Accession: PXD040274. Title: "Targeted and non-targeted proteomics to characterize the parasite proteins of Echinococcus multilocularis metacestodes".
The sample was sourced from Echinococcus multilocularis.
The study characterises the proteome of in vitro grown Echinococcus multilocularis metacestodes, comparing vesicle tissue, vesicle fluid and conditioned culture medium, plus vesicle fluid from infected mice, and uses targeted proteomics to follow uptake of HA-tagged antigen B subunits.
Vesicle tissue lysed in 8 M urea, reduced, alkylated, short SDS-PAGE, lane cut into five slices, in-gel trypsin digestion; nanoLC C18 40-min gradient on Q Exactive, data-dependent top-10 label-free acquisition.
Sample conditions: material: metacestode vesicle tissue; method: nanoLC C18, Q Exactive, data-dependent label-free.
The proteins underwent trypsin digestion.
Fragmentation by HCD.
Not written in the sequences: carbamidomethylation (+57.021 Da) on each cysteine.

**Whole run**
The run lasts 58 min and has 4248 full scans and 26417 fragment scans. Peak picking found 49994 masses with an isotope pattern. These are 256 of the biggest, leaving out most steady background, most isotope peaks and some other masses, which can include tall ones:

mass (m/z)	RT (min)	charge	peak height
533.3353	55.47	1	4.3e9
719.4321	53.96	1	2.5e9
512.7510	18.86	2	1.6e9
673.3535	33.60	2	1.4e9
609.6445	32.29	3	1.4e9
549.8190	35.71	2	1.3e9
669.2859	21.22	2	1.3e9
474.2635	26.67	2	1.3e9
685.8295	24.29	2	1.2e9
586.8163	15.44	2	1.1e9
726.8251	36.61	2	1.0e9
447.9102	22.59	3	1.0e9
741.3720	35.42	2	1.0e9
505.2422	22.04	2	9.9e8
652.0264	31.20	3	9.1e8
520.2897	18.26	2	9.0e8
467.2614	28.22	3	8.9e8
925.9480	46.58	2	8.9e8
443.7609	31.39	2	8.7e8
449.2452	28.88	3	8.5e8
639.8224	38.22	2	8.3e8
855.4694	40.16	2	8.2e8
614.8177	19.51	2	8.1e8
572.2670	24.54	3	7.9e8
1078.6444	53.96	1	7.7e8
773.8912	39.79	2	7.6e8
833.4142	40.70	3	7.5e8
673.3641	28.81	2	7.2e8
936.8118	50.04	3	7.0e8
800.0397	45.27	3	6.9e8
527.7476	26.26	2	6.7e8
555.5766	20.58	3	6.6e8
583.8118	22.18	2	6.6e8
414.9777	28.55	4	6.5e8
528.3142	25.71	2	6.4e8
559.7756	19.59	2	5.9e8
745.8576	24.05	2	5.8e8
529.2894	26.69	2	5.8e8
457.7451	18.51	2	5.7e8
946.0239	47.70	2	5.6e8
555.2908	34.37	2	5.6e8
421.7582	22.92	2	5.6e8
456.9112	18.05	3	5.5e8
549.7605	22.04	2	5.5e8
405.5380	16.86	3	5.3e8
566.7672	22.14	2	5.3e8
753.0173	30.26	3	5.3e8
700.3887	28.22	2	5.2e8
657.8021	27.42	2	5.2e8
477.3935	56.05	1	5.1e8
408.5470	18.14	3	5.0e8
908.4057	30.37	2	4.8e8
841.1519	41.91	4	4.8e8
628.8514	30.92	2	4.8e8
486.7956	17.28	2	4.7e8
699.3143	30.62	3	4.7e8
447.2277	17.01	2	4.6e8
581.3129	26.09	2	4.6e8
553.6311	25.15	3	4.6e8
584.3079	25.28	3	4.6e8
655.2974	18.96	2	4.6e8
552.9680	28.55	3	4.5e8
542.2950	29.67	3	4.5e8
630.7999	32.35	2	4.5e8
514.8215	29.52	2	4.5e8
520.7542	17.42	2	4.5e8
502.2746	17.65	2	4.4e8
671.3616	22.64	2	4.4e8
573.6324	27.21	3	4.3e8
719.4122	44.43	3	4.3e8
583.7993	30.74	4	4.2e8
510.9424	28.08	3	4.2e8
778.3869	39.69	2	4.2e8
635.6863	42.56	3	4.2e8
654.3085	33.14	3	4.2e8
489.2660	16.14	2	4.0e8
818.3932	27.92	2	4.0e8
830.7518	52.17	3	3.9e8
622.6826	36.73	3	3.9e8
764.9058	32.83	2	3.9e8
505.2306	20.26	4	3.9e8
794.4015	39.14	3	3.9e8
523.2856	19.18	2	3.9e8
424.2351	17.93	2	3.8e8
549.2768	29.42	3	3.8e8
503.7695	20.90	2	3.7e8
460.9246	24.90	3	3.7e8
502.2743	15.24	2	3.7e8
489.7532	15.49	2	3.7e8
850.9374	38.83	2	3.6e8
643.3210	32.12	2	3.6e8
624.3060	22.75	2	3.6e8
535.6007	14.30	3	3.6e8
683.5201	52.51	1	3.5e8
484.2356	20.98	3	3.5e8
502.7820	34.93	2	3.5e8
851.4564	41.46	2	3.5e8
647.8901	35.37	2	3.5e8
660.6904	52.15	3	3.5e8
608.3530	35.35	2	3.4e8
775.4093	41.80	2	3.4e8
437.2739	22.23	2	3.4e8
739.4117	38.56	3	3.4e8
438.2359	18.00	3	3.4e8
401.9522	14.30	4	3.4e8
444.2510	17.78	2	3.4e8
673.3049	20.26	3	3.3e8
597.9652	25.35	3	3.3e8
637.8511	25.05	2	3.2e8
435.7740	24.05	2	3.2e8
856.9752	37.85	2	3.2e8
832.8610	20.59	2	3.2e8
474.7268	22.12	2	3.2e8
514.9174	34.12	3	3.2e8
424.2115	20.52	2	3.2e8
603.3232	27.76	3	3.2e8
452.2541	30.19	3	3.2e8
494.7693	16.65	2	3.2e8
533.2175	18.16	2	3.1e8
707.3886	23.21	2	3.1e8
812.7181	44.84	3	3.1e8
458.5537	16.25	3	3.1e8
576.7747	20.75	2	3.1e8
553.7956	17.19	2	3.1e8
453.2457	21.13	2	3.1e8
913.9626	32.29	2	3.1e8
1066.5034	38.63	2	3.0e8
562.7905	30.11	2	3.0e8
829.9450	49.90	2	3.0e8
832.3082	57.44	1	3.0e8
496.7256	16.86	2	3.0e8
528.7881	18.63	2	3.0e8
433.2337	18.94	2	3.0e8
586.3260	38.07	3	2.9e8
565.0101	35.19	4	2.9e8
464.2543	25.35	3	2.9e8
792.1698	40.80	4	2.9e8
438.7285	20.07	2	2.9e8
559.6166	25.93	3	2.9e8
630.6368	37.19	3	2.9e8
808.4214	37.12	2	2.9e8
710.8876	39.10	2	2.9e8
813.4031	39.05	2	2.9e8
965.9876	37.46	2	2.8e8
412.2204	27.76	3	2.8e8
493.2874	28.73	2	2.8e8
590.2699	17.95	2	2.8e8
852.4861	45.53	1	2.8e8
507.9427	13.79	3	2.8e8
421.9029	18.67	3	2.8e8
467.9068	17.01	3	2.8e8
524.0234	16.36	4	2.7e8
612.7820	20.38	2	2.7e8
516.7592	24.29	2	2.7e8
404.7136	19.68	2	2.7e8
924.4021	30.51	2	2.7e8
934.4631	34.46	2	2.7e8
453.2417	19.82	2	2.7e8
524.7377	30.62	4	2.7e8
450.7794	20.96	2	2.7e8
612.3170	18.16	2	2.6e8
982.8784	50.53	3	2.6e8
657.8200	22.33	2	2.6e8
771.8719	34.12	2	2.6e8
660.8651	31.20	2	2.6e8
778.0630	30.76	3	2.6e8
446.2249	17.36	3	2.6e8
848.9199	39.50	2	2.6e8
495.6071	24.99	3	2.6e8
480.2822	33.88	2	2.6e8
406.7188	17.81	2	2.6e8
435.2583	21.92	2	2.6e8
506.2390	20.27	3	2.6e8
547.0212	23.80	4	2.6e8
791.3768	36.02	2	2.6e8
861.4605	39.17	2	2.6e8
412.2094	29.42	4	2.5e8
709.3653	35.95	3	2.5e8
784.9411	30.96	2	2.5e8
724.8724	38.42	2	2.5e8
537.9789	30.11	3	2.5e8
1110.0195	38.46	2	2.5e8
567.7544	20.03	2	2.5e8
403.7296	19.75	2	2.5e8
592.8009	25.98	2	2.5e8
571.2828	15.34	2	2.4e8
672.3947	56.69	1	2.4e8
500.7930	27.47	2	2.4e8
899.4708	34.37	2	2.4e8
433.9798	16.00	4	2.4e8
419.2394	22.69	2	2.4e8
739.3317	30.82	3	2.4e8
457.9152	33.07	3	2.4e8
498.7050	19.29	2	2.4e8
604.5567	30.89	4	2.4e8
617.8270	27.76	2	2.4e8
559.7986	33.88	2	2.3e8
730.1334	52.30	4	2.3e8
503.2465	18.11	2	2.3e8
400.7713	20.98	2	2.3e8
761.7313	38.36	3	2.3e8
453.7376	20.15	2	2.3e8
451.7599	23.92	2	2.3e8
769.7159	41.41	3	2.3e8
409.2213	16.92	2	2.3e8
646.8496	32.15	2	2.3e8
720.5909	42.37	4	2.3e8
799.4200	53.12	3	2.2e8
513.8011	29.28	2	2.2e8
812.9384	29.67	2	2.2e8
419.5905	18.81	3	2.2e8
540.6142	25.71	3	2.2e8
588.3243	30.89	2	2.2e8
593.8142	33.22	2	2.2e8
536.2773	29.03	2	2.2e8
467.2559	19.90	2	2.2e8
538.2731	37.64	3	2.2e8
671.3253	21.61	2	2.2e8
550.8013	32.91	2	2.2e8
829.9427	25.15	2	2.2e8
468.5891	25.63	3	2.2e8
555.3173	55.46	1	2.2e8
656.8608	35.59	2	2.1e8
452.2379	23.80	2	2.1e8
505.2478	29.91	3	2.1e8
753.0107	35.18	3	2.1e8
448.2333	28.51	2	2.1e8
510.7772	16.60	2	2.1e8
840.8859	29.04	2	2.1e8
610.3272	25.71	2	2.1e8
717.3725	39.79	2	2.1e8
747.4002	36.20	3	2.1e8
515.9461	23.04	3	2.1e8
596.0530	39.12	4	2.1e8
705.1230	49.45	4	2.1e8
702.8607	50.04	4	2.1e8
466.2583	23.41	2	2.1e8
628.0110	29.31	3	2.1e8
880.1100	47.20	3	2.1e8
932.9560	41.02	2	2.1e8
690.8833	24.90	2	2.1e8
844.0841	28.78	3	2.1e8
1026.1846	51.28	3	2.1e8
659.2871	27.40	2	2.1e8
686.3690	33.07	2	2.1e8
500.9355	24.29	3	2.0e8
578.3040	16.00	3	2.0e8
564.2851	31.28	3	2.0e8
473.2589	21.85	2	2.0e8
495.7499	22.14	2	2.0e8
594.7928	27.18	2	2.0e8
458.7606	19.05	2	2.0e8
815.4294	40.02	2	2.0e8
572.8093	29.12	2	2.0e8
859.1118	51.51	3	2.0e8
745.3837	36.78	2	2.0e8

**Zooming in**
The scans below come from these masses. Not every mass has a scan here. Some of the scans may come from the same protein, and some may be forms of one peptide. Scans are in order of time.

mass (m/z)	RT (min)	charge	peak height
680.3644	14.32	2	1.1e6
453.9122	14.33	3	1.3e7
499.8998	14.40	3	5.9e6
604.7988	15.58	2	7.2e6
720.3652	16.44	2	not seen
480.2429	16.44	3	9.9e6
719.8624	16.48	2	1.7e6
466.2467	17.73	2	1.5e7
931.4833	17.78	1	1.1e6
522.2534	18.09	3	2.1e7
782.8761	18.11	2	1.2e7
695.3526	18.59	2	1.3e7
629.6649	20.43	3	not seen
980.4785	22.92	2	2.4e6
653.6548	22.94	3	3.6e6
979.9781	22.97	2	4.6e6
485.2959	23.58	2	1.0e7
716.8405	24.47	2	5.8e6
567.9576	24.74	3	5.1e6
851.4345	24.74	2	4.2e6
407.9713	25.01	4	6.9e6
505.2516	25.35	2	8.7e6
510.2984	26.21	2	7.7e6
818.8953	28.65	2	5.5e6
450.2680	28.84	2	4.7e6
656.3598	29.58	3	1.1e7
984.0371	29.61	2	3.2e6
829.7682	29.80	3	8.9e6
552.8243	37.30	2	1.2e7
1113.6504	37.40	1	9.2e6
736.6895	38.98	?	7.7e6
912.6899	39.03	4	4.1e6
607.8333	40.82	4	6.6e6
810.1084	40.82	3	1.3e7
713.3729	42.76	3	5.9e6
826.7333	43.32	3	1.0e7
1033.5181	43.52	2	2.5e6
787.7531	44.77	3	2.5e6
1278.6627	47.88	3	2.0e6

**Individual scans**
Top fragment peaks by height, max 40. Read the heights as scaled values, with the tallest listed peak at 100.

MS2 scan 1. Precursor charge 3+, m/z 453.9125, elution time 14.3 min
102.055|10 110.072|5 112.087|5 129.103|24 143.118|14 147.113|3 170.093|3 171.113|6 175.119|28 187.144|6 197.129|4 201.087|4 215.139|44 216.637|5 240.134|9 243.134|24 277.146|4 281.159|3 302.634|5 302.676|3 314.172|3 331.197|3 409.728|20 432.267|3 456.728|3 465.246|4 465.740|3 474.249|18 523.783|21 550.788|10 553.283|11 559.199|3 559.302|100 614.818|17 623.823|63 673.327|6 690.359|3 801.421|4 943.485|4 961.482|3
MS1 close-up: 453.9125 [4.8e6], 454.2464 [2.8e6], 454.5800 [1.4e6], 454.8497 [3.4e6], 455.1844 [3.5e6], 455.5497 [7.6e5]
Possible peptides:
1) LEAVEKEETRR (confidence 0.99)
Labelled peaks:
y(9)^2: 559.302
y(10)^2: 623.823
a(2): 215.139
y(1): 175.119
b(2): 243.134
y(8)^2: 523.783
y(6)^2: 409.728
y(7)^2: 474.249
y(10)-H2O^2: 614.818
int AV-CO: 143.118
immonium E: 102.055
y(9)-NH3^2: 550.788
int AV: 171.113
y(5)-NH3: 673.327
y(3)^2: 216.637
immonium R-NH3: 112.087
int EA: 201.087
y(6)-NH3: 801.421
y(7)-H2O^2: 465.246
y(4)^2: 281.159
y(3): 432.267
b(3): 314.172
y(7)-NH3^2: 465.740
y(5): 690.359

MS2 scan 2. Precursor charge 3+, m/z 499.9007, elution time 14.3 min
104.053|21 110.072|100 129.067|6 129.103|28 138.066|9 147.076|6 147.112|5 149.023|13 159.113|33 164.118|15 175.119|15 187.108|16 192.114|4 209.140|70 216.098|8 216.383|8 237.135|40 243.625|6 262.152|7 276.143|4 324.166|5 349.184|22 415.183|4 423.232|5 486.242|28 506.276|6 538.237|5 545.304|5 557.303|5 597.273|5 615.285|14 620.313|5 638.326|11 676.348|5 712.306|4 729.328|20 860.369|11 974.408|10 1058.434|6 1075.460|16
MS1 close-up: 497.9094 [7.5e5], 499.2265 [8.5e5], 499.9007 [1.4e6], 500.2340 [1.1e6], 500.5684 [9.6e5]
Possible peptides:
1) HVSVTNMNEHSSR (confidence 0.99)
Labelled peaks:
immonium H: 110.072
a(2): 209.140
b(2): 237.135
int VS-CO: 159.113
y(4): 486.242
y(3): 349.184
immonium M: 104.053
y(6): 729.328
int VS: 187.108
y(9): 1075.460
y(1): 175.119
y(5): 615.285
b(6): 638.326
y(7): 860.369
y(8): 974.408
int TN: 216.098
y(2): 262.152
y(4)^2: 243.625
b(5)-H2O: 506.276
y(9)-NH3: 1058.434
y(5)-H2O: 597.273
b(6)-H2O: 620.313
y(9)^2: 538.237
b(4): 423.232
b(3): 324.166
y(6)-NH3: 712.306

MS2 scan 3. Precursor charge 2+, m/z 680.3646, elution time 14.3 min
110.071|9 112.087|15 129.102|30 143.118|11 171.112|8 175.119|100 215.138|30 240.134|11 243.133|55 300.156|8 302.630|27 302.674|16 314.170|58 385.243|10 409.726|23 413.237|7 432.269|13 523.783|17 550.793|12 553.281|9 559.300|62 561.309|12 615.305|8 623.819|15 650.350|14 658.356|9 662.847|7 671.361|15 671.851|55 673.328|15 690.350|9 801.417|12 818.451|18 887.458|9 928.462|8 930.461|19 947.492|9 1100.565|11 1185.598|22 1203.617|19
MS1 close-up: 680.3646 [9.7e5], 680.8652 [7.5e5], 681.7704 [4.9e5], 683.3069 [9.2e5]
The same neutral mass as scan 1, in a different charge state and at about the same time. Recurring here: that scan's b(3), y(1), y(3), y(5), y(6)^2, y(8)^2, y(9)^2 and y(10)^2.
Possible peptides:
1) LEAVEKEETRR (confidence 0.99)
Labelled peaks:
y(1): 175.119
y(9)^2: 559.300
b(3): 314.170
b(2): 243.133
parent-NH3^2: 671.851
a(2): 215.138
y(6)^2: 409.726
b(10): 1185.598
y(7)-NH3: 930.461
y(6): 818.451
y(8)^2: 523.783
y(5)-NH3: 673.328
immonium R-NH3: 112.087
parent-H2O^2: 671.361
y(10)^2: 623.819
y(3): 432.269
y(6)-NH3: 801.417
y(4): 561.309
y(9)-NH3^2: 550.793
int AV-CO: 143.118
y(9)-NH3: 1100.565
a(4): 385.243
y(7): 947.492
y(5): 690.350
int AV: 171.112
y(10)-NH3^2: 615.305
int EAV: 300.156
b(8): 928.462
b(4): 413.237

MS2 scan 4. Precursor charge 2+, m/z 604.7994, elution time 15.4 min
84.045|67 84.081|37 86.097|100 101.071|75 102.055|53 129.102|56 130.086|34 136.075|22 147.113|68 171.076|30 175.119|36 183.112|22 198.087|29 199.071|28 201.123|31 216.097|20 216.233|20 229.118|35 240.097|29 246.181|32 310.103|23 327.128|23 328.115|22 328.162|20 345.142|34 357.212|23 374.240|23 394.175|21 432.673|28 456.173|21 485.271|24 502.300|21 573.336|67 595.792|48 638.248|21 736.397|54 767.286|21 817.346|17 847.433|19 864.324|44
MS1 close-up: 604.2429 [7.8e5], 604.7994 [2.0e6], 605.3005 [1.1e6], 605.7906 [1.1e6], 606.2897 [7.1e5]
Possible peptides:
1) QSEQYAQQVK (confidence 0.99)
Labelled peaks:
a(1): 101.071
y(1): 147.113
immonium E-H2O: 84.045
y(5): 573.336
y(1)-H2O: 129.102
y(6): 736.397
immonium E: 102.055
parent-H2O^2: 595.792
immonium K-NH3: 84.081
b(3): 345.142
y(1)-NH3: 130.086
y(2): 246.181
b(2)-H2O: 198.087
b(2)-NH3: 199.071
y(4)-NH3: 485.271
y(3): 374.240
y(3)-NH3: 357.212
b(3)-H2O: 327.128
b(3)-NH3: 328.115
immonium Y: 136.075
b(4)-NH3: 456.173
y(4): 502.300
b(2): 216.097
int AQQ: 328.162
y(7)-NH3: 847.433
b(7)-H2O: 817.346

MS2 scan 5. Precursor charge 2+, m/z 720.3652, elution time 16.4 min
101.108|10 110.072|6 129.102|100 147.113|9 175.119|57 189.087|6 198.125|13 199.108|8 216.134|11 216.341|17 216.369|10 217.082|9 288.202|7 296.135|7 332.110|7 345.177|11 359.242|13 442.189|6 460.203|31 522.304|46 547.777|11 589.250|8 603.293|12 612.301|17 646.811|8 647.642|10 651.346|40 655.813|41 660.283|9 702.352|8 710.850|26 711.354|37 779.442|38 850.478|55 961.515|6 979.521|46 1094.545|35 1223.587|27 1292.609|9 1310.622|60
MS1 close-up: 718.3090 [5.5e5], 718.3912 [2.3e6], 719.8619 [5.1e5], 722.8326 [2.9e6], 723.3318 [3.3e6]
Possible peptides:
1) KSEDEAKEYAIR picked at isotope +1 (confidence 0.99)
Labelled peaks:
y(11): 1310.622
y(1): 175.119
y(7): 850.478
y(4): 522.304
y(8): 979.521
y(11)^2: 655.813
y(5): 651.346
y(6): 779.442
parent-NH3^2: 711.354
y(9): 1094.545
b(4): 460.203
y(10): 1223.587
parent-H2O^2: 710.850
y(10)^2: 612.301
b(2)-H2O: 198.125
y(3): 359.242
y(10)-H2O^2: 603.293
b(3): 345.177
y(9)^2: 547.777
b(2): 216.134
a(1): 101.108
b(6): 660.283
y(11)-H2O: 1292.609
int SE: 217.082
b(2)-NH3: 199.108
b(5): 589.250
y(11)-H2O^2: 646.811
y(2): 288.202
int SED: 332.110
b(4)-H2O: 442.189
y(8)-H2O: 961.515
int SE-CO: 189.087

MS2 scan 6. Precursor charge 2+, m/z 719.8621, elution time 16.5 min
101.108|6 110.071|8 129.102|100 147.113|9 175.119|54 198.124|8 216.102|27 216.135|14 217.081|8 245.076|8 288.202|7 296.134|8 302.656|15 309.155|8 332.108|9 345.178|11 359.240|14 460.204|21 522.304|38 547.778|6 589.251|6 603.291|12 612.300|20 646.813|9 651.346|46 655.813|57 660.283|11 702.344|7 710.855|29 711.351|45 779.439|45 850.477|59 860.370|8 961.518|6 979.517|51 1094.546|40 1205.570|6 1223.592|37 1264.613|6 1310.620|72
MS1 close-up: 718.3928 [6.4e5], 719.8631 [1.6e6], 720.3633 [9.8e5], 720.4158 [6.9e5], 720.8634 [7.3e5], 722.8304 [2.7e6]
Possible peptides:
1) KSEDEAKEYAIR (confidence 0.99)
Labelled peaks:
y(11): 1310.620
y(7): 850.477
y(11)^2: 655.813
y(1): 175.119
y(8): 979.517
y(5): 651.346
y(6): 779.439
parent-NH3^2: 711.351
y(9): 1094.546
y(4): 522.304
y(10): 1223.592
parent-H2O^2: 710.855
b(4): 460.204
y(10)^2: 612.300
b(2): 216.135
y(3): 359.240
y(10)-H2O^2: 603.291
b(3): 345.178
b(6): 660.283
y(11)-H2O^2: 646.813
int SED: 332.108
int SE: 217.081
int ED: 245.076
b(2)-H2O: 198.124
y(2): 288.202
a(1): 101.108
y(8)-H2O: 961.518
y(10)-H2O: 1205.570
b(11): 1264.613
b(5): 589.251
y(9)^2: 547.778

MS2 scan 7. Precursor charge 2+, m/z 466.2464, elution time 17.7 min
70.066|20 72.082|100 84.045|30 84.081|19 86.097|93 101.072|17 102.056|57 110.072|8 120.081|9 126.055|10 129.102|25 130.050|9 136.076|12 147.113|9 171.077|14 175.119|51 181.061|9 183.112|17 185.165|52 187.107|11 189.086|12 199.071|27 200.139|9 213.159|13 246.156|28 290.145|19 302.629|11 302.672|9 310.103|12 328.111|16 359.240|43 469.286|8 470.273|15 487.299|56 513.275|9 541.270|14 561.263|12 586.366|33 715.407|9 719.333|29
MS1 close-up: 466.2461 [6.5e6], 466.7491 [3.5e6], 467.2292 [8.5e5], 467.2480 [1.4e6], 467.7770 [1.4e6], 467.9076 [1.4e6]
Possible peptides:
1) ESEVQLAR (confidence 0.99)
Labelled peaks:
immonium V: 72.082
immonium L/I: 86.097
a(1): 102.056
y(4): 487.299
y(1): 175.119
y(3): 359.240
y(5): 586.366
immonium E-H2O: 84.045
y(2): 246.156
b(2)-H2O: 199.071
immonium Q: 101.072
b(3)-H2O: 328.111
y(4)-NH3: 470.273
a(2): 189.086
y(6): 715.407
y(4)-H2O: 469.286

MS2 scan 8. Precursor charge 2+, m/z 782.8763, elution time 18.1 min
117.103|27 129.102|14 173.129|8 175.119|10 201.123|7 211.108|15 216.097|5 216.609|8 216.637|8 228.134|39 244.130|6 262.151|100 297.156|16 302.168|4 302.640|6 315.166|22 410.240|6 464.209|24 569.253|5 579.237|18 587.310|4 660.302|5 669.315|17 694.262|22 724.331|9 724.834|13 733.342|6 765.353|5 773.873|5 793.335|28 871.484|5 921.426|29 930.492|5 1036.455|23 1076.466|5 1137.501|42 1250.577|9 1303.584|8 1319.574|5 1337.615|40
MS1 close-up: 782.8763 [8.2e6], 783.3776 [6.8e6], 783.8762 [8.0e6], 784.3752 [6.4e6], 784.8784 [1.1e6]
Possible peptides:
1) VQSLTDKVDDSDSR (confidence 0.99)
Labelled peaks:
y(2): 262.151
y(10): 1137.501
y(12): 1337.615
b(2): 228.134
y(8): 921.426
y(7): 793.335
y(4): 464.209
y(9): 1036.455
y(6): 694.262
b(3): 315.166
y(5): 579.237
y(12)^2: 669.315
b(3)-H2O: 297.156
b(2)-NH3: 211.108
y(13)-NH3^2: 724.834
y(1): 175.119
y(11): 1250.577
y(13)-H2O^2: 724.331
int SL-CO: 173.129
int SL: 201.123
y(13)^2: 733.342
b(4)-H2O: 410.240
int DK: 244.130
y(12)-H2O^2: 660.302
parent-H2O^2: 773.873
y(10)^2: 569.253
int QS: 216.097
b(8): 871.484
int SLT: 302.168

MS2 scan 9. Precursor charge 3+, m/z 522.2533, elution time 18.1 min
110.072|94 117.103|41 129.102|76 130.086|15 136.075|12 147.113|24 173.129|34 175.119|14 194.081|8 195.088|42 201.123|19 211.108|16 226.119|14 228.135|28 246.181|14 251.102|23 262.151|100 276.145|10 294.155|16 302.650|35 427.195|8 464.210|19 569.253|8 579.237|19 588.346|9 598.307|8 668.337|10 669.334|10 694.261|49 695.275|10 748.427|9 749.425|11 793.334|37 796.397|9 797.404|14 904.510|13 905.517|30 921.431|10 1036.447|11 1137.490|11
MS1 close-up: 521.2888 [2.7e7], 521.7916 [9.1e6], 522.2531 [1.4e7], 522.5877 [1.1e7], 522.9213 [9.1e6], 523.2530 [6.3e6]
Same neutral mass as scan 8, in a different charge state and at about the same time. Recurring here: scan 8's y(4), y(5), y(6), y(7), y(8), y(9), y(10) and y(10)^2.
Possible peptides:
1) VQSLTDKVDDSDSR (confidence 0.99)
Labelled peaks:
y(2): 262.151
y(6): 694.261
y(7): 793.334
b(2): 228.135
y(4): 464.210
y(5): 579.237
b(2)-NH3: 211.108
y(1): 175.119
y(9): 1036.447
y(10): 1137.490
y(8): 921.431
y(10)^2: 569.253

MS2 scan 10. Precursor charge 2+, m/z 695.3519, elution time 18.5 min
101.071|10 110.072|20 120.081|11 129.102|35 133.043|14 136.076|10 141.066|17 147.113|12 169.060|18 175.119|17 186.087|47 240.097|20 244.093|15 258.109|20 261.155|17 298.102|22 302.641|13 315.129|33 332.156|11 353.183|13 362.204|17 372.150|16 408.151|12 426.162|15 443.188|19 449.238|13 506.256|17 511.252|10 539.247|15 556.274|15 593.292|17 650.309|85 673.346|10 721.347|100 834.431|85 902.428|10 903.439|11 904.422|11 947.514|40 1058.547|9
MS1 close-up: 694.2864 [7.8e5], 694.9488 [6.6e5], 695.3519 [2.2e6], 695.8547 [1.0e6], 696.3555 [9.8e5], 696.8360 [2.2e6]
Possible peptides:
1) ANEQLLAGSGSTNK (confidence 0.99)
Labelled peaks:
y(8): 721.347
y(7): 650.309
y(9): 834.431
b(2): 186.087
y(10): 947.514
y(1)-H2O: 129.102
b(3): 315.129
b(3)-NH3: 298.102
int EQ-H2O: 240.097
int EQ: 258.109
b(4): 443.188
b(2)-NH3: 169.060
y(5): 506.256
y(3): 362.204
y(2): 261.155
y(6): 593.292
int NEQ: 372.150
int NE: 244.093
b(5)-NH3: 539.247
b(5): 556.274
b(4)-NH3: 426.162
y(4): 449.238
y(1): 147.113
immonium Q: 101.071
y(11)-NH3: 1058.547

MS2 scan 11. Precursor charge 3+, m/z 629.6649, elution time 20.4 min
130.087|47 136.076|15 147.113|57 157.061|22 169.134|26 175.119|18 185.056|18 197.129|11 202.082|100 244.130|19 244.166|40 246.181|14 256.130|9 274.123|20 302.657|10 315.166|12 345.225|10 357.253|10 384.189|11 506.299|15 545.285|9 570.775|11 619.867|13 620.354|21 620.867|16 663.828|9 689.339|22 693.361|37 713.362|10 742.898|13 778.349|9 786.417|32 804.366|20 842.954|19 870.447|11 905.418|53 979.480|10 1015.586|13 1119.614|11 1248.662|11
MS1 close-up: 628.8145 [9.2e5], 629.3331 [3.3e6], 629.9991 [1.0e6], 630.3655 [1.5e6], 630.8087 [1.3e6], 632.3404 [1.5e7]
Possible peptides:
1) SNLSVHEDKDRVPYVK picked at isotope +1 (confidence 0.99)
Labelled peaks:
b(2): 202.082
y(1): 147.113
y(1)-NH3: 130.087
y(11)^2: 693.361
y(13)^2: 786.417
int VP-CO: 169.134
y(14)^2: 842.954
int DK: 244.130
b(2)-NH3: 185.056
immonium Y: 136.076
y(4): 506.299
y(2): 246.181
y(12)^2: 742.898
b(3): 315.166
y(10): 1248.662
b(7)^2: 384.189
int VP: 197.129
y(9): 1119.614
b(15)^2: 870.447

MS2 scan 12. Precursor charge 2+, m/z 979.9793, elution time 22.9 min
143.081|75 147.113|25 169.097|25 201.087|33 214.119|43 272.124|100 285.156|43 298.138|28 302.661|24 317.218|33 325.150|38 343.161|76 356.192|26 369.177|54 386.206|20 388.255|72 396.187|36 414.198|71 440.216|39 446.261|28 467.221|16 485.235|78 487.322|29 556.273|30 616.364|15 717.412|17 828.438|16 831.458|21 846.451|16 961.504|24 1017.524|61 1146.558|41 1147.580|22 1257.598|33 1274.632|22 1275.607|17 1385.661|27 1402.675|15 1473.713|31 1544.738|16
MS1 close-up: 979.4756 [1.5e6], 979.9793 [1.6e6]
Possible peptides:
1) AAEAAAAQQEGENTEVAGLK picked at isotope +1 (confidence 0.99)
Labelled peaks:
b(3): 272.124
b(6): 485.235
b(4): 343.161
b(2): 143.081
y(4): 388.255
b(5): 414.198
y(10): 1017.524
int AAAA: 285.156
int AAA: 214.119
y(11): 1146.558
b(4)-H2O: 325.150
b(5)-H2O: 396.187
y(3): 317.218
y(12)-NH3: 1257.598
int AE: 201.087
y(14): 1473.713
b(7): 556.273
y(5): 487.322
y(13)-NH3: 1385.661
y(1): 147.113
y(12): 1274.632
y(8): 831.458
a(5): 386.206
y(7): 717.412
y(15): 1544.738
b(6)-H2O: 467.221
y(13): 1402.675
y(6): 616.364

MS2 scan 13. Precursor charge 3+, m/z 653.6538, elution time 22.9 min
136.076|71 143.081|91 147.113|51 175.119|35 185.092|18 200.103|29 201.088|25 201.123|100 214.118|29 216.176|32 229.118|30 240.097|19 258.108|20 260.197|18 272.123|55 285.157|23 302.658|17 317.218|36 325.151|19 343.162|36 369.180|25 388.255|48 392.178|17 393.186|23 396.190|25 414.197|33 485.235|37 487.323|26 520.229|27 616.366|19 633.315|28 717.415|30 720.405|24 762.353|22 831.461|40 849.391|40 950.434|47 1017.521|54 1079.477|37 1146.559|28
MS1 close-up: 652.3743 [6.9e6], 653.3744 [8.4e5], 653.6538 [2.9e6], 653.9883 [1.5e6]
Possible peptides:
1) AAEAAAAQQEGENTEVAGLK picked at isotope +1 (confidence 0.99)
Labelled peaks:
int EV-CO: 201.123
b(2): 143.081
b(3): 272.123
y(10): 1017.521
y(1): 147.113
y(4): 388.255
y(8): 831.461
b(6): 485.235
b(4): 343.162
y(3): 317.218
b(5): 414.197
int EV: 229.118
y(7): 717.415
int AAA: 214.118
int AQ: 200.103
y(11): 1146.559
y(5): 487.323
int AE: 201.088
b(5)-H2O: 396.190
int AAAA: 285.157
int QE: 258.108
b(4)-H2O: 325.151
int QE-H2O: 240.097
y(6): 616.366
y(2): 260.197

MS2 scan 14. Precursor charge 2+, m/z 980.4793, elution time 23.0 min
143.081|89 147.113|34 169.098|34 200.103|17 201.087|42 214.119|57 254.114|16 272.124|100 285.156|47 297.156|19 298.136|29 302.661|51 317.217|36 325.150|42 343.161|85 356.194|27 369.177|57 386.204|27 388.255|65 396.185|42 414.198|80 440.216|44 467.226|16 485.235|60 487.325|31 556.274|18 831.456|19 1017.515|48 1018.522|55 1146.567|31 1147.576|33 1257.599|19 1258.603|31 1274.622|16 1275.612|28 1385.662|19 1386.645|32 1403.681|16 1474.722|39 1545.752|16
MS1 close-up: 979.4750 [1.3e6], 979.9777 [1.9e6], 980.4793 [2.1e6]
Possible peptides:
1) AAEAAAAQQEGENTEVAGLK picked at isotope +2 (confidence 0.45)
2) AAEAAAAQQ[+0.9840]EGENTEVAGLK picked at isotope +1 (confidence 0.25)
3) AAEAAAAQ[+0.9840]QEGENTEVAGLK picked at isotope +1 (confidence 0.25)
Labelled peaks (top candidate):
b(3): 272.124
b(2): 143.081
b(4): 343.161
b(5): 414.198
y(4): 388.255
b(6): 485.235
int AAA: 214.119
y(10) 13C: 1018.522
y(10): 1017.515
int AAAA: 285.156
int AE: 201.087
b(4)-H2O: 325.150
b(5)-H2O: 396.185
y(3): 317.217
y(1): 147.113
y(11) 13C: 1147.576
y(12)-NH3 13C: 1258.603
y(5): 487.325
y(11): 1146.567
a(5): 386.204
y(13)-NH3: 1385.662
y(8): 831.456
y(12)-NH3: 1257.599
b(7): 556.274
int AQ: 200.103
b(3)-H2O: 254.114
b(6)-H2O: 467.226
y(12): 1274.622

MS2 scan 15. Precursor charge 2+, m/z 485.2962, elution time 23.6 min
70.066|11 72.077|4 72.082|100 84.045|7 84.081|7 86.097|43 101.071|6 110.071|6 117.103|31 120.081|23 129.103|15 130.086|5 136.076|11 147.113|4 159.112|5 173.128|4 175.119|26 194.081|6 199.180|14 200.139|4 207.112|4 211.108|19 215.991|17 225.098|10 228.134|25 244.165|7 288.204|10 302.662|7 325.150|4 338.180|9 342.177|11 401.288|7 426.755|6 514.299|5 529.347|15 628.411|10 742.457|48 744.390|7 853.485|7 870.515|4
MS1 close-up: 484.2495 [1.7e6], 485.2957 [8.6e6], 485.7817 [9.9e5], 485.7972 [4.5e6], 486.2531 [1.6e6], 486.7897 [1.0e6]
Possible peptides:
1) VQNVQLLR (confidence 0.99)
Labelled peaks:
immonium V: 72.082
y(6): 742.457
immonium L/I: 86.097
y(1): 175.119
b(2): 228.134
b(2)-NH3: 211.108
y(4): 529.347
b(3): 342.177
y(2): 288.204
y(5): 628.411
y(3): 401.288
immonium Q-NH3: 84.045
y(7)-NH3: 853.485
immonium Q: 101.071
b(3)-NH3: 325.150
a(2): 200.139
y(7): 870.515

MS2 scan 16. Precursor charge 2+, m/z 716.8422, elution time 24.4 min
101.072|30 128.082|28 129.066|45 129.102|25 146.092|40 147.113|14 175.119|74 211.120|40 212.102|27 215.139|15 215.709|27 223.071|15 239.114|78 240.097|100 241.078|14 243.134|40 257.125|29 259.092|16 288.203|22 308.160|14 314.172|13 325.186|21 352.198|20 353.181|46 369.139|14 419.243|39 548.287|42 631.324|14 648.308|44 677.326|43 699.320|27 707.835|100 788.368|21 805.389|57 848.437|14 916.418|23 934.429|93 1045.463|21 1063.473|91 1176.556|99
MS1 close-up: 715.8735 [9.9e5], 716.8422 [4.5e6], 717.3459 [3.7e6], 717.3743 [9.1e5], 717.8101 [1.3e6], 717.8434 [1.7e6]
Possible peptides:
1) QQLEEQEEMLR (confidence 0.99)
Labelled peaks:
parent-H2O^2: 707.835
b(2)-NH3: 240.097
y(9): 1176.556
y(7): 934.429
y(8): 1063.473
b(2)-H2O: 239.114
y(1): 175.119
y(6): 805.389
b(3)-NH3: 353.181
y(5): 677.326
y(4): 548.287
int LE: 243.134
y(3): 419.243
a(1): 101.072
b(2): 257.125
y(7)-H2O: 916.418
y(2): 288.203
y(6)-NH3: 788.368
y(8)-H2O: 1045.463
b(3)-H2O: 352.198
int EE: 259.092
int LE-CO: 215.139

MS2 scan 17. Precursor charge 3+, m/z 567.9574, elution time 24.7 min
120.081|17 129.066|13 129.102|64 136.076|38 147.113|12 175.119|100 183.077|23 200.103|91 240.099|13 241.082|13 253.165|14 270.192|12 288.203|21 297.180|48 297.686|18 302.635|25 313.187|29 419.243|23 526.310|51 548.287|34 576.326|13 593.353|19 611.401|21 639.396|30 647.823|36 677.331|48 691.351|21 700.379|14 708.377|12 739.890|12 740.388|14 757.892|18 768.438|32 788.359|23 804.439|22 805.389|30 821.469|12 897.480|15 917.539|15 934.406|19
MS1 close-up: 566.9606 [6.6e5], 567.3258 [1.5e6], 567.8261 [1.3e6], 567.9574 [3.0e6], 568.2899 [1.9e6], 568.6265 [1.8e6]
Compared with scan 16, this peptide measures about 269.18 Da heavier. Shared peaks include scan 16's y(1), y(2), y(3), y(4), y(5) and y(6). Shifted by that mass: scan 16's b(2) to 526.310 (b(4) here).
Possible peptides:
1) LRQQLEEQEEMLR (confidence 0.99)
Labelled peaks:
y(1): 175.119
b(4): 526.310
y(5): 677.331
y(4): 548.287
b(6): 768.438
b(5): 639.396
y(6): 805.389
y(3): 419.243
y(6)-NH3: 788.359
y(2): 288.203
a(5): 611.401
b(7): 897.480
b(2)-NH3: 253.165
b(2): 270.192

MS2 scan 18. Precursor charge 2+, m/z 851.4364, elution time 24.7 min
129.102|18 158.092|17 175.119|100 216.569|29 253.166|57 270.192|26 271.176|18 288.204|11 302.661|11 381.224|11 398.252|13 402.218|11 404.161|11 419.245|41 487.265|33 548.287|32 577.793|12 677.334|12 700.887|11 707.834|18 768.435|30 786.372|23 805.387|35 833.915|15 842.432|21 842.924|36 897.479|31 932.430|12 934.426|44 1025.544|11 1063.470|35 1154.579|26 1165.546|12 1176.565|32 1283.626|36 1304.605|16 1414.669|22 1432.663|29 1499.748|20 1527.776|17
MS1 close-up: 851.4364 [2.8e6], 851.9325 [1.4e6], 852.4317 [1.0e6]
The same neutral mass as scan 17, at another charge and at about the same time. Shared peaks include scan 17's b(6), b(7), y(1), y(2), y(3), y(4), y(5) and y(6).
Possible peptides:
1) LRQQLEEQEEMLR (confidence 0.99)
Labelled peaks:
y(1): 175.119
b(2)-NH3: 253.166
y(7): 934.426
y(3): 419.245
parent-NH3^2: 842.924
b(10): 1283.626
y(8): 1063.470
y(6): 805.387
y(9): 1176.565
y(4): 548.287
b(7): 897.479
b(6): 768.435
y(11): 1432.663
b(9): 1154.579
b(2): 270.192
y(12)-NH3^2: 786.372
b(11): 1414.669
parent-H2O^2: 842.432
b(11)^2: 707.834
y(2)-NH3: 271.176
y(1)-NH3: 158.092
y(10): 1304.605
b(3): 398.252
y(5): 677.334
b(9)^2: 577.793
b(8): 1025.544
y(2): 288.204
b(3)-NH3: 381.224
y(3)-NH3: 402.218

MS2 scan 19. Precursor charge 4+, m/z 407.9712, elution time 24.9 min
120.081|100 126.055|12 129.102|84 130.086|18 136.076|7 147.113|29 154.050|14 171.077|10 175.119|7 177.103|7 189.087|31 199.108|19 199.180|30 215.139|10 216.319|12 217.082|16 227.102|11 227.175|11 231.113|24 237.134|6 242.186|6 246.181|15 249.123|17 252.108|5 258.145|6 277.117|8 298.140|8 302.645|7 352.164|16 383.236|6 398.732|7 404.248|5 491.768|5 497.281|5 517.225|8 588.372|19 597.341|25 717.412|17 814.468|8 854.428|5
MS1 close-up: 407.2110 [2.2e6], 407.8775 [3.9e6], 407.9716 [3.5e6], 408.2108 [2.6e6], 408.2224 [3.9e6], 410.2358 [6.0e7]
Possible peptides:
1) KFEELKDELNHVK (confidence 0.99)
Labelled peaks:
immonium F: 120.081
y(1)-H2O: 129.102
y(1): 147.113
y(1)-NH3: 130.086
y(2): 246.181
b(4)-NH3: 517.225
y(3): 383.236
y(7): 854.428
y(4): 497.281
y(8)^2: 491.768

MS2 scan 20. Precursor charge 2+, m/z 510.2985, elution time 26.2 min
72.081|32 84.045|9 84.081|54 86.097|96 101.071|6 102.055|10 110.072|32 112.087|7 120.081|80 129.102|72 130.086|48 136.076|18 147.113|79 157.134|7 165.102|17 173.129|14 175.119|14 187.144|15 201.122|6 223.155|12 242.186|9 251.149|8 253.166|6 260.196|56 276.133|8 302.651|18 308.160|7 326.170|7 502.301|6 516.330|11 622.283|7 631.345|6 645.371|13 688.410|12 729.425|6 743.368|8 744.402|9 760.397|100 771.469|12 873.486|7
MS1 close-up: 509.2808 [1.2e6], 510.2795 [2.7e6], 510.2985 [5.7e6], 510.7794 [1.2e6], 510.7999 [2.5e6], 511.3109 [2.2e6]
Possible peptides:
1) RLFVEDLK (confidence 0.99)
Labelled peaks:
b(6): 760.397
immonium L/I: 86.097
immonium F: 120.081
y(1): 147.113
y(1)-H2O: 129.102
y(2): 260.196
immonium K-NH3: 84.081
y(1)-NH3: 130.086
immonium V: 72.081
b(5): 645.371
b(4): 516.330
immonium E: 102.055
y(2)-H2O: 242.186
immonium E-H2O: 84.045
b(6)-NH3: 743.368
immonium R-NH3: 112.087
b(7): 873.486
b(2)-NH3: 253.166

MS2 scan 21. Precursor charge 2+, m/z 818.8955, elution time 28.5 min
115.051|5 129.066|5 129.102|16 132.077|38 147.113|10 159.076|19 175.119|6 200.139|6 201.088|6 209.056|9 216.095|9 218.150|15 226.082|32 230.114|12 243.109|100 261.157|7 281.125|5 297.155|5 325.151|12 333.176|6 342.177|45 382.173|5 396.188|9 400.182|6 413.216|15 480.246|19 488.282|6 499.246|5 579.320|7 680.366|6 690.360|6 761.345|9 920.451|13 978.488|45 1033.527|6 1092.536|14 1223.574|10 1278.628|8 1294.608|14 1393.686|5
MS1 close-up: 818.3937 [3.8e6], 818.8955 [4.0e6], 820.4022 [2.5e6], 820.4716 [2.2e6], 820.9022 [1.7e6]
Possible peptides:
1) TGAEGSTLTEAMNINK (confidence 0.99)
Labelled peaks:
b(2): 159.076
y(1)-H2O: 129.102
y(8): 920.451
b(3): 230.114
y(1): 147.113
y(12): 1278.628
y(2): 261.157
y(9): 1033.527
y(6): 690.360
y(4): 488.282
Probable co-eluting peptide: NQVAMNPSNTVFDAK (2+, m/z 818.39): y(2) 218.150, b(2) 243.109, y(3) 333.176, b(3) 342.177, b(4) 413.216, y(4) 480.246, y(6) 680.366, y(9) 978.488, y(10) 1092.536, y(11) 1223.574, y(12) 1294.608, y(13) 1393.686

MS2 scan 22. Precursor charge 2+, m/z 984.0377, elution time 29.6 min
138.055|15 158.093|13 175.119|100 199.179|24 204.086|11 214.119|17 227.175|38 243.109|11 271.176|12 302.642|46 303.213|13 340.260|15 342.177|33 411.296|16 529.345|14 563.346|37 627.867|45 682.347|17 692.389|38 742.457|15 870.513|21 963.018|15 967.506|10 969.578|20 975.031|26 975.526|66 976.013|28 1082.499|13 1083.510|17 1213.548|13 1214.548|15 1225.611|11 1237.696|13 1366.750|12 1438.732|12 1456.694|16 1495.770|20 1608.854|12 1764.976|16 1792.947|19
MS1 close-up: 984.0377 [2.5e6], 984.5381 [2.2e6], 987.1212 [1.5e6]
Relative to scan 15, the neutral mass is about 997.48 Da heavier. The peaks in common include that scan's y(1), y(4), y(6) and y(7). Shifted by that mass: scan 15's b(2) to 1225.611 (b(10) here).
Possible peptides:
1) VNQLEEERVQNVQLLR (confidence 0.99)
Labelled peaks:
y(1): 175.119
parent-NH3^2: 975.526
y(10)^2: 627.867
int LL: 227.175
y(11)^2: 692.389
y(9)^2: 563.346
b(3): 342.177
parent-H2O^2: 975.031
int LL-CO: 199.179
y(7): 870.513
y(8): 969.578
b(15): 1792.947
b(2): 214.119
y(6): 742.457
y(4): 529.345
y(10)-NH3: 1237.696
y(1)-NH3: 158.093
y(2)-NH3: 271.176
y(11)-NH3: 1366.750
b(12): 1438.732
int NQ: 243.109
b(10): 1225.611

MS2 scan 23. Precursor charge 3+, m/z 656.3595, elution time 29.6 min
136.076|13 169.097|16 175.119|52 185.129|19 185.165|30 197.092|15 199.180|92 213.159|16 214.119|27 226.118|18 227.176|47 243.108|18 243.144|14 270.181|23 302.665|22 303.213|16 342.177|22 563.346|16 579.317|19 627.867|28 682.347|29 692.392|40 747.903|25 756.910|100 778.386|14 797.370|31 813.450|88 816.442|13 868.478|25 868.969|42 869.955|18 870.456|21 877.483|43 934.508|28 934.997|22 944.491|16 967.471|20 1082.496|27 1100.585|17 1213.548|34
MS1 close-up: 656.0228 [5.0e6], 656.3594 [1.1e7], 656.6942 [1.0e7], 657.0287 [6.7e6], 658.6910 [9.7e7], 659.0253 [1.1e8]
Same neutral mass as scan 22, in a different charge state and at about the same time. Shared peaks include scan 22's b(2), b(3), y(1), y(9)^2, y(10)^2 and y(11)^2.
Possible peptides:
1) VNQLEEERVQNVQLLR (confidence 0.99)
Labelled peaks:
y(12)^2: 756.910
int LL-CO: 199.180
y(13)^2: 813.450
y(1): 175.119
int LL: 227.176
y(14)^2: 877.483
y(14)-NH3^2: 868.969
y(11)^2: 692.392
y(10)^2: 627.867
y(15)^2: 934.508
b(2): 214.119
y(14)-H2O^2: 868.478
y(12)-H2O^2: 747.903
b(3): 342.177
int NQ: 243.108
y(9)^2: 563.346
b(2)-NH3: 197.092

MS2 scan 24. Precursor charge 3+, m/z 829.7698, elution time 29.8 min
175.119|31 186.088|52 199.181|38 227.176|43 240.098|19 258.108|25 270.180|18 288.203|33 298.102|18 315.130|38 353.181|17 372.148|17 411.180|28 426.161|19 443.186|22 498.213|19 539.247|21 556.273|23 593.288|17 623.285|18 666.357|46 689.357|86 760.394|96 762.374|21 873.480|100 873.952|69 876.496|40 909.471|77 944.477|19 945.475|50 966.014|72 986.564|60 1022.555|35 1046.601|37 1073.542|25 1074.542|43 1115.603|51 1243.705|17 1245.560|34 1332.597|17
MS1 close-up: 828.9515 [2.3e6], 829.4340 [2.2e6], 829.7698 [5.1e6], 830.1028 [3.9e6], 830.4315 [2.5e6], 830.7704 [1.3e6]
Possible peptides:
1) ANEQLLAGSGSTNKEILAGQSEIR picked at isotope +1 (confidence 0.99)
Labelled peaks:
y(8): 873.480
y(7): 760.394
y(6): 689.357
y(18)^2: 909.471
y(19)^2: 966.014
y(17)^2: 873.952
y(9): 986.564
b(2): 186.088
y(10): 1115.603
int LL: 227.176
int LL-CO: 199.181
b(3): 315.130
y(20)^2: 1022.555
y(2): 288.203
y(1): 175.119
int EQ: 258.108
b(5): 556.273
b(4): 443.186
b(5)-NH3: 539.247
int EQ-H2O: 240.098
b(4)-NH3: 426.161
b(3)-NH3: 298.102
y(11): 1243.705

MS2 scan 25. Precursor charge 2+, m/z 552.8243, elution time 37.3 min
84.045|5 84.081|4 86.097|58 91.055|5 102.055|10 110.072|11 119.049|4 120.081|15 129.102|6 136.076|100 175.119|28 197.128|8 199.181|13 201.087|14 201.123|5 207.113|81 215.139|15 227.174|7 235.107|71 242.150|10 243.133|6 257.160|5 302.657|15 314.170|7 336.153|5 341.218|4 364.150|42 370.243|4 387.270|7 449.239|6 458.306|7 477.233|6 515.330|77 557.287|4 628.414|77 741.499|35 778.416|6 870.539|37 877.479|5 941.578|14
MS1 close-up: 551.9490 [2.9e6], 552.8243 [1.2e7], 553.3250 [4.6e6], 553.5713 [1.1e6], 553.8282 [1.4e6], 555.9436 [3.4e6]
Possible peptides:
1) YAEILGALVR (confidence 0.99)
Labelled peaks:
immonium Y: 136.076
a(2): 207.113
y(5): 515.330
y(6): 628.414
b(2): 235.107
immonium L/I: 86.097
b(3): 364.150
y(8): 870.539
y(7): 741.499
y(1): 175.119
int EI-CO: 215.139
int AE: 201.087
y(9): 941.578
int IL-CO: 199.181
int LGA: 242.150
immonium E: 102.055
int AEI: 314.170
y(3): 387.270
int IL: 227.174
y(4): 458.306
int EI: 243.133
a(4): 449.239
b(4): 477.233
y(2)-NH3: 257.160
immonium E-H2O: 84.045
a(3): 336.153
int GALV: 341.218
y(3)-NH3: 370.243

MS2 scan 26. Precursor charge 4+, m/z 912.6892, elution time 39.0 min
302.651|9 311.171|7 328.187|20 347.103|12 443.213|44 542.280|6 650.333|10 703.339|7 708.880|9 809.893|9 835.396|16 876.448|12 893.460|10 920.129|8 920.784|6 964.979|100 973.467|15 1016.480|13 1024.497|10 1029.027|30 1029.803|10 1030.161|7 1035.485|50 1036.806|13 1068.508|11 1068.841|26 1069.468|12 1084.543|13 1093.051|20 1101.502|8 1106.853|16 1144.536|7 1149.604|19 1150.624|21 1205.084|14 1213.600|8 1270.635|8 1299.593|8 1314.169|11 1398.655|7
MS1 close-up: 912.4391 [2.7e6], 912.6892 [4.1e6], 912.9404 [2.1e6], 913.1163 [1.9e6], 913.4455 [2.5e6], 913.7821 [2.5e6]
Possible peptides:
1) DVLDVGECMSNQLQKPNVNVGERLDEEATVMR picked at isotope +2 (confidence 0.99)
Labelled peaks:
y(17)^2: 964.979
y(27)^3: 1035.485
b(4): 443.213
y(18)^2: 1029.027
y(28)^3 13C: 1068.841
b(3): 328.187
y(19)^2: 1093.051
y(20)^2: 1149.604
y(7): 835.396
y(29)^3: 1106.853
y(25)^3: 973.467
y(26)^3: 1016.480
y(19)-NH3^2: 1084.543
int GEC: 347.103
y(23)^3: 876.448
y(23)^2: 1314.169
y(28)^3: 1068.508
y(14)^2: 809.893
y(24)^3: 920.129
y(22)^2: 1270.635
y(30)^3: 1144.536
int PNV: 311.171
y(12)^2: 703.339
b(5): 542.280

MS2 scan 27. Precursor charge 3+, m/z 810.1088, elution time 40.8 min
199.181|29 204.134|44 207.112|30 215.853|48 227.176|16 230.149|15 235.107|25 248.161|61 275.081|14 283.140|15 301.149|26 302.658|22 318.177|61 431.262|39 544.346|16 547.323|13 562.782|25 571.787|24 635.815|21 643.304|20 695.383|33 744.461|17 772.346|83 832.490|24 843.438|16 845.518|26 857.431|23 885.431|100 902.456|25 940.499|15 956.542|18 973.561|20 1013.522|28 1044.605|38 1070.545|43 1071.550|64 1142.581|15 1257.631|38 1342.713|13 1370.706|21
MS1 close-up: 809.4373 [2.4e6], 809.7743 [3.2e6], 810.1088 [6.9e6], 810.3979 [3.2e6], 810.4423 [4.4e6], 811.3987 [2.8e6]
Possible peptides:
1) DREIEEIKEQLAQTSLIINGK picked at isotope +1 (confidence 0.99)
Labelled peaks:
b(7): 885.431
b(6): 772.346
y(3): 318.177
y(2): 204.134
y(4): 431.262
y(10): 1044.605
int LI-CO: 199.181
b(8): 1013.522
y(3)-NH3: 301.149
b(9)-H2O^2: 562.782
b(9)^2: 571.787
a(7): 857.431
b(10)^2: 635.815
b(5): 643.304
y(9): 973.561
y(9)-NH3: 956.542
y(7): 744.461
y(5): 544.346
int LI: 227.176

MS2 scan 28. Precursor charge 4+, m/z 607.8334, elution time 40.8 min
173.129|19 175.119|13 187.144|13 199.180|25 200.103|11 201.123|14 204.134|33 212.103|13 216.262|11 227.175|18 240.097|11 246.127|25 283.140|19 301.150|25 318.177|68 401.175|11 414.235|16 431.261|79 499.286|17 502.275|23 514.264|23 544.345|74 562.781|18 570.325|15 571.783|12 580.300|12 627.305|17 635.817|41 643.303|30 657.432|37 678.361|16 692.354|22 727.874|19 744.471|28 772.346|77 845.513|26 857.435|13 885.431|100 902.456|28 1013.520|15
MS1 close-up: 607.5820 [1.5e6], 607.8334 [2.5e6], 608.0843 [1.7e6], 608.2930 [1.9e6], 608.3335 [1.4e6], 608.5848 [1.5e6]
Possible peptides:
1) DREIEEIKEQLAQTSLIINGK picked at isotope +1 (confidence 0.99)
Labelled peaks:
b(7): 885.431
y(4): 431.261
b(6): 772.346
y(5): 544.345
y(3): 318.177
b(10)^2: 635.817
y(6): 657.432
y(2): 204.134
b(5): 643.303
y(7): 744.471
y(8): 845.513
int LI-CO: 199.180
y(3)-NH3: 301.150
b(4): 514.264
b(11)^2: 692.354
int SL-CO: 173.129
b(12)^2: 727.874
b(9)-H2O^2: 562.781
int LI: 227.175
int IKEQ: 499.286
b(10)-NH3^2: 627.305
y(4)-NH3: 414.235
b(8): 1013.520
int SL: 201.123
a(7): 857.435
b(9)^2: 571.783
b(3): 401.175
int AQ: 200.103

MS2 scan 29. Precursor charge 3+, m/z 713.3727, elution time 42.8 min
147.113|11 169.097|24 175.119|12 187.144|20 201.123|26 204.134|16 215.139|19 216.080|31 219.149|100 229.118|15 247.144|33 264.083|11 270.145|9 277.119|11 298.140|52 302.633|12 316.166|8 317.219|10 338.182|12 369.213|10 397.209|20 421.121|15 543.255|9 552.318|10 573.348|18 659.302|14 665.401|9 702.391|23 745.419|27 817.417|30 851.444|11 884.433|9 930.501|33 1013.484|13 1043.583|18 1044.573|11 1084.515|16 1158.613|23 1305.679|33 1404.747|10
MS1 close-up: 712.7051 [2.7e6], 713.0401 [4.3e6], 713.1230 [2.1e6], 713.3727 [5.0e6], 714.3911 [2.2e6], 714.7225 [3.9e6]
Possible peptides:
1) FVSTPAEVFDIIDEGKVNR picked at isotope +2 (confidence 0.99)
Labelled peaks:
a(2): 219.149
int PAE: 298.140
y(8): 930.501
b(2): 247.144
y(11): 1305.679
y(7): 817.417
int EV-CO: 201.123
int PA: 169.097
y(6): 702.391
y(10): 1158.613
int PAEV: 397.209
y(9): 1043.583
y(5): 573.348
int EV: 229.118
int PAEVFD: 659.302
y(1): 175.119
y(15)^2: 851.444
y(12): 1404.747
int TPA: 270.145
b(3)-H2O: 316.166

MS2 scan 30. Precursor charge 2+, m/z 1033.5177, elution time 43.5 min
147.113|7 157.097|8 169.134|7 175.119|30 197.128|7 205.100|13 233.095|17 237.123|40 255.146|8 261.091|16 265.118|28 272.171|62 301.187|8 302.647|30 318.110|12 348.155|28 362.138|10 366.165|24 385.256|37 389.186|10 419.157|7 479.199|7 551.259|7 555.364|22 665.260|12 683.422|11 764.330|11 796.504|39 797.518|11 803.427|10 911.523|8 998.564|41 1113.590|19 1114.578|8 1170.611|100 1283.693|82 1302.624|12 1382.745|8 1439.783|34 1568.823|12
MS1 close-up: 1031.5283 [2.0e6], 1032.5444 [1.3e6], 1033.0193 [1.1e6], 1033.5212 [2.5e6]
Possible peptides:
1) TYTMEGVLGDSDLQGIIPR picked at isotope +1 (confidence 0.99)
Labelled peaks:
y(11): 1170.611
y(12): 1283.693
y(2): 272.171
y(9): 998.564
a(2): 237.123
y(7): 796.504
y(3): 385.256
y(14): 1439.783
y(1): 175.119
b(3)-H2O: 348.155
b(2): 265.118
b(3): 366.165
y(5): 555.364
y(10): 1113.590
int TM: 233.095
int ME: 261.091
int TM-CO: 205.100
y(15): 1568.823
int MEG: 318.110
b(6)-H2O: 665.260
y(6): 683.422
b(7)-H2O: 764.330
int TME: 362.138
y(8): 911.523
int GV: 157.097
y(2)-NH3: 255.146
int TMEG: 419.157
b(4)-H2O: 479.199

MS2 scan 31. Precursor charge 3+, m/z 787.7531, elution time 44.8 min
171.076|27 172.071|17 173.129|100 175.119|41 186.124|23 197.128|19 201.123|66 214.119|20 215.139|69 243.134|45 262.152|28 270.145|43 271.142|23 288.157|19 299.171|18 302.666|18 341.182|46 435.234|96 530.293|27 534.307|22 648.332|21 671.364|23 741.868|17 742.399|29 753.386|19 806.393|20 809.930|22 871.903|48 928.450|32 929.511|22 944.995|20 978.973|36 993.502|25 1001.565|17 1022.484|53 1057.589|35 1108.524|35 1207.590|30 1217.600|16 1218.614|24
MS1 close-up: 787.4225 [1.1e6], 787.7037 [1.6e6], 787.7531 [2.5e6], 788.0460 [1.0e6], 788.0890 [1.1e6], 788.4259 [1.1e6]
Possible peptides:
1) SLSALGNVINALVDNHAHVPYR picked at isotope +1 (confidence 0.99)
Labelled peaks:
a(2): 173.129
y(3): 435.234
b(2): 201.123
b(4)-H2O: 341.182
b(3)-H2O: 270.145
y(1): 175.119
y(9): 1108.524
y(10): 1207.590
b(8): 742.399
y(8): 993.502
y(5): 671.364
int GNV: 271.142
int NV-CO: 186.124
b(16)^2: 809.930
y(4): 534.307
int NV: 214.119
y(17)^2: 944.995
y(13)^2: 753.386
b(3): 288.157
int VP: 197.128
int INA: 299.171
int GN: 172.071

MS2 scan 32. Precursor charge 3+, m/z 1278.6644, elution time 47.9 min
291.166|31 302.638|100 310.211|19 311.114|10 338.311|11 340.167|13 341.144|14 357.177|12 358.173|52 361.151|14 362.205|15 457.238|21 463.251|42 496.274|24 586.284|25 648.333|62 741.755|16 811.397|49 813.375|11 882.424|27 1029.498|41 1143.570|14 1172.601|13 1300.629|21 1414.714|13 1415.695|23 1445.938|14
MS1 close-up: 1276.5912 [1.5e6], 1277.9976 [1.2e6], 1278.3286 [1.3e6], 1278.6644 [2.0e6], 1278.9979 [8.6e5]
Possible peptides:
1) TQQVEIYNTVAKPIVADVLNGYNGTIFAYGQTASGK picked at isotope +3 (confidence 0.70)
2) TQQVEIYNTVAKPIVADVLN[+0.9840]GYNGTIFAYGQTASGK picked at isotope +2 (confidence 0.05)
3) TQQVEIYNTVAKPIVADVLNGYN[+0.9840]GTIFAYGQTASGK picked at isotope +2 (confidence 0.05)
Labelled peaks (top candidate):
y(7): 648.333
b(3): 358.173
y(8): 811.397
y(5): 463.251
y(10): 1029.498
y(3): 291.166
y(9): 882.424
b(5): 586.284
int PIVAD: 496.274
y(13): 1300.629
b(4): 457.238
int PIV: 310.211
y(4): 362.205
b(3)-NH3: 341.144
y(14): 1414.714
b(3)-H2O: 340.167
int QVE: 357.177

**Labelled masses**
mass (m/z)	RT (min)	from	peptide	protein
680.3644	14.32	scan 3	LEAVEKEETRR	Kinesin-like protein (A0A068YK45)
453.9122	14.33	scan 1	LEAVEKEETRR	Kinesin-like protein (A0A068YK45)
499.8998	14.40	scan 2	HVSVTNMNEHSSR	Kinesin-like protein (A0A068YK45)
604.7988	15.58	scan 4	QSEQYAQQVK	Kinesin-like protein (A0A068YK45)
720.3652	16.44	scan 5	KSEDEAKEYAIR picked at isotope +1	Kinesin-like protein (A0A068YK45)
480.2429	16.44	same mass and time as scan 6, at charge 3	KSEDEAKEYAIR	Kinesin-like protein (A0A068YK45)
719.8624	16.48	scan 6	KSEDEAKEYAIR	Kinesin-like protein (A0A068YK45)
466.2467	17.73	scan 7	ESEVQLAR	Kinesin-like protein (A0A068YK45)
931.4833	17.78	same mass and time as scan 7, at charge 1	ESEVQLAR	Kinesin-like protein (A0A068YK45)
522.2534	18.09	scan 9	VQSLTDKVDDSDSR	Kinesin-like protein (A0A068YK45)
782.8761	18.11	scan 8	VQSLTDKVDDSDSR	Kinesin-like protein (A0A068YK45)
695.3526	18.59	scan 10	ANEQLLAGSGSTNK	Kinesin-like protein (A0A068YK45)
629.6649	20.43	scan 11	SNLSVHEDKDRVPYVK picked at isotope +1	Kinesin-like protein (A0A068YK45)
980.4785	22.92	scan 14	AAEAAAAQQEGENTEVAGLK picked at isotope +2 (uncertain)	Kinesin-like protein (A0A068YK45)
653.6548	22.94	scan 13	AAEAAAAQQEGENTEVAGLK picked at isotope +1	Kinesin-like protein (A0A068YK45)
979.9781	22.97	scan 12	AAEAAAAQQEGENTEVAGLK picked at isotope +1	Kinesin-like protein (A0A068YK45)
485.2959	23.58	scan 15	VQNVQLLR	Kinesin-like protein (A0A068YK45)
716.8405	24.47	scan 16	QQLEEQEEMLR	Kinesin-like protein (A0A068YK45)
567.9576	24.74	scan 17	LRQQLEEQEEMLR	Kinesin-like protein (A0A068YK45)
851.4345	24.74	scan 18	LRQQLEEQEEMLR	Kinesin-like protein (A0A068YK45)
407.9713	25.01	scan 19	KFEELKDELNHVK	Kinesin-like protein (A0A068YK45)
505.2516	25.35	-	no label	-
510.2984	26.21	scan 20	RLFVEDLK	Kinesin-like protein (A0A068YK45)
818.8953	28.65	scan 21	TGAEGSTLTEAMNINK	Kinesin-like protein (A0A068YK45)
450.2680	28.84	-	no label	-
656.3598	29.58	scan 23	VNQLEEERVQNVQLLR	Kinesin-like protein (A0A068YK45)
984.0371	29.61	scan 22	VNQLEEERVQNVQLLR	Kinesin-like protein (A0A068YK45)
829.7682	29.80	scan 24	ANEQLLAGSGSTNKEILAGQSEIR picked at isotope +1	Kinesin-like protein (A0A068YK45)
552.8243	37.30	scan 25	YAEILGALVR	Kinesin-like protein (A0A068YK45)
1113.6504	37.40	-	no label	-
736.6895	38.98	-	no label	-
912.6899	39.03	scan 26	DVLDVGECMSNQLQKPNVNVGERLDEEATVMR picked at isotope +2	Kinesin-like protein (A0A068YK45)
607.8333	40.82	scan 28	DREIEEIKEQLAQTSLIINGK picked at isotope +1	Kinesin-like protein (A0A068YK45)
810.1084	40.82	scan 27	DREIEEIKEQLAQTSLIINGK picked at isotope +1	Kinesin-like protein (A0A068YK45)
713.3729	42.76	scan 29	FVSTPAEVFDIIDEGKVNR picked at isotope +2	Kinesin-like protein (A0A068YK45)
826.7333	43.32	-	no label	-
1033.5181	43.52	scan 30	TYTMEGVLGDSDLQGIIPR picked at isotope +1	Kinesin-like protein (A0A068YK45)
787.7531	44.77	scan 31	SLSALGNVINALVDNHAHVPYR picked at isotope +1	Kinesin-like protein (A0A068YK45)
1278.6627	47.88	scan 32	TQQVEIYNTVAKPIVADVLNGYNGTIFAYGQTASGK picked at isotope +3 (uncertain)	Kinesin-like protein (A0A068YK45)

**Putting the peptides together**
- Scans 1, 2, 3, 4, 5, 6, 7, 8, 9, 10, 11, 12, 13, 14, 15, 16, 17, 18, 19, 20, 21, 22, 23, 24, 25, 26, 27, 28, 29, 30, 31 and 32: 24 peptides of Kinesin-like protein (EmuJ_001025000, A0A068YK45). These scans cover residues 55-109, 150-165, 171-202, 240-277, 465-477, 529-557, 567-608, 625-652, 660-673, 693-716, 726-735, 747-759, 783-793, 819-826 and 841-860 of its 996 residues.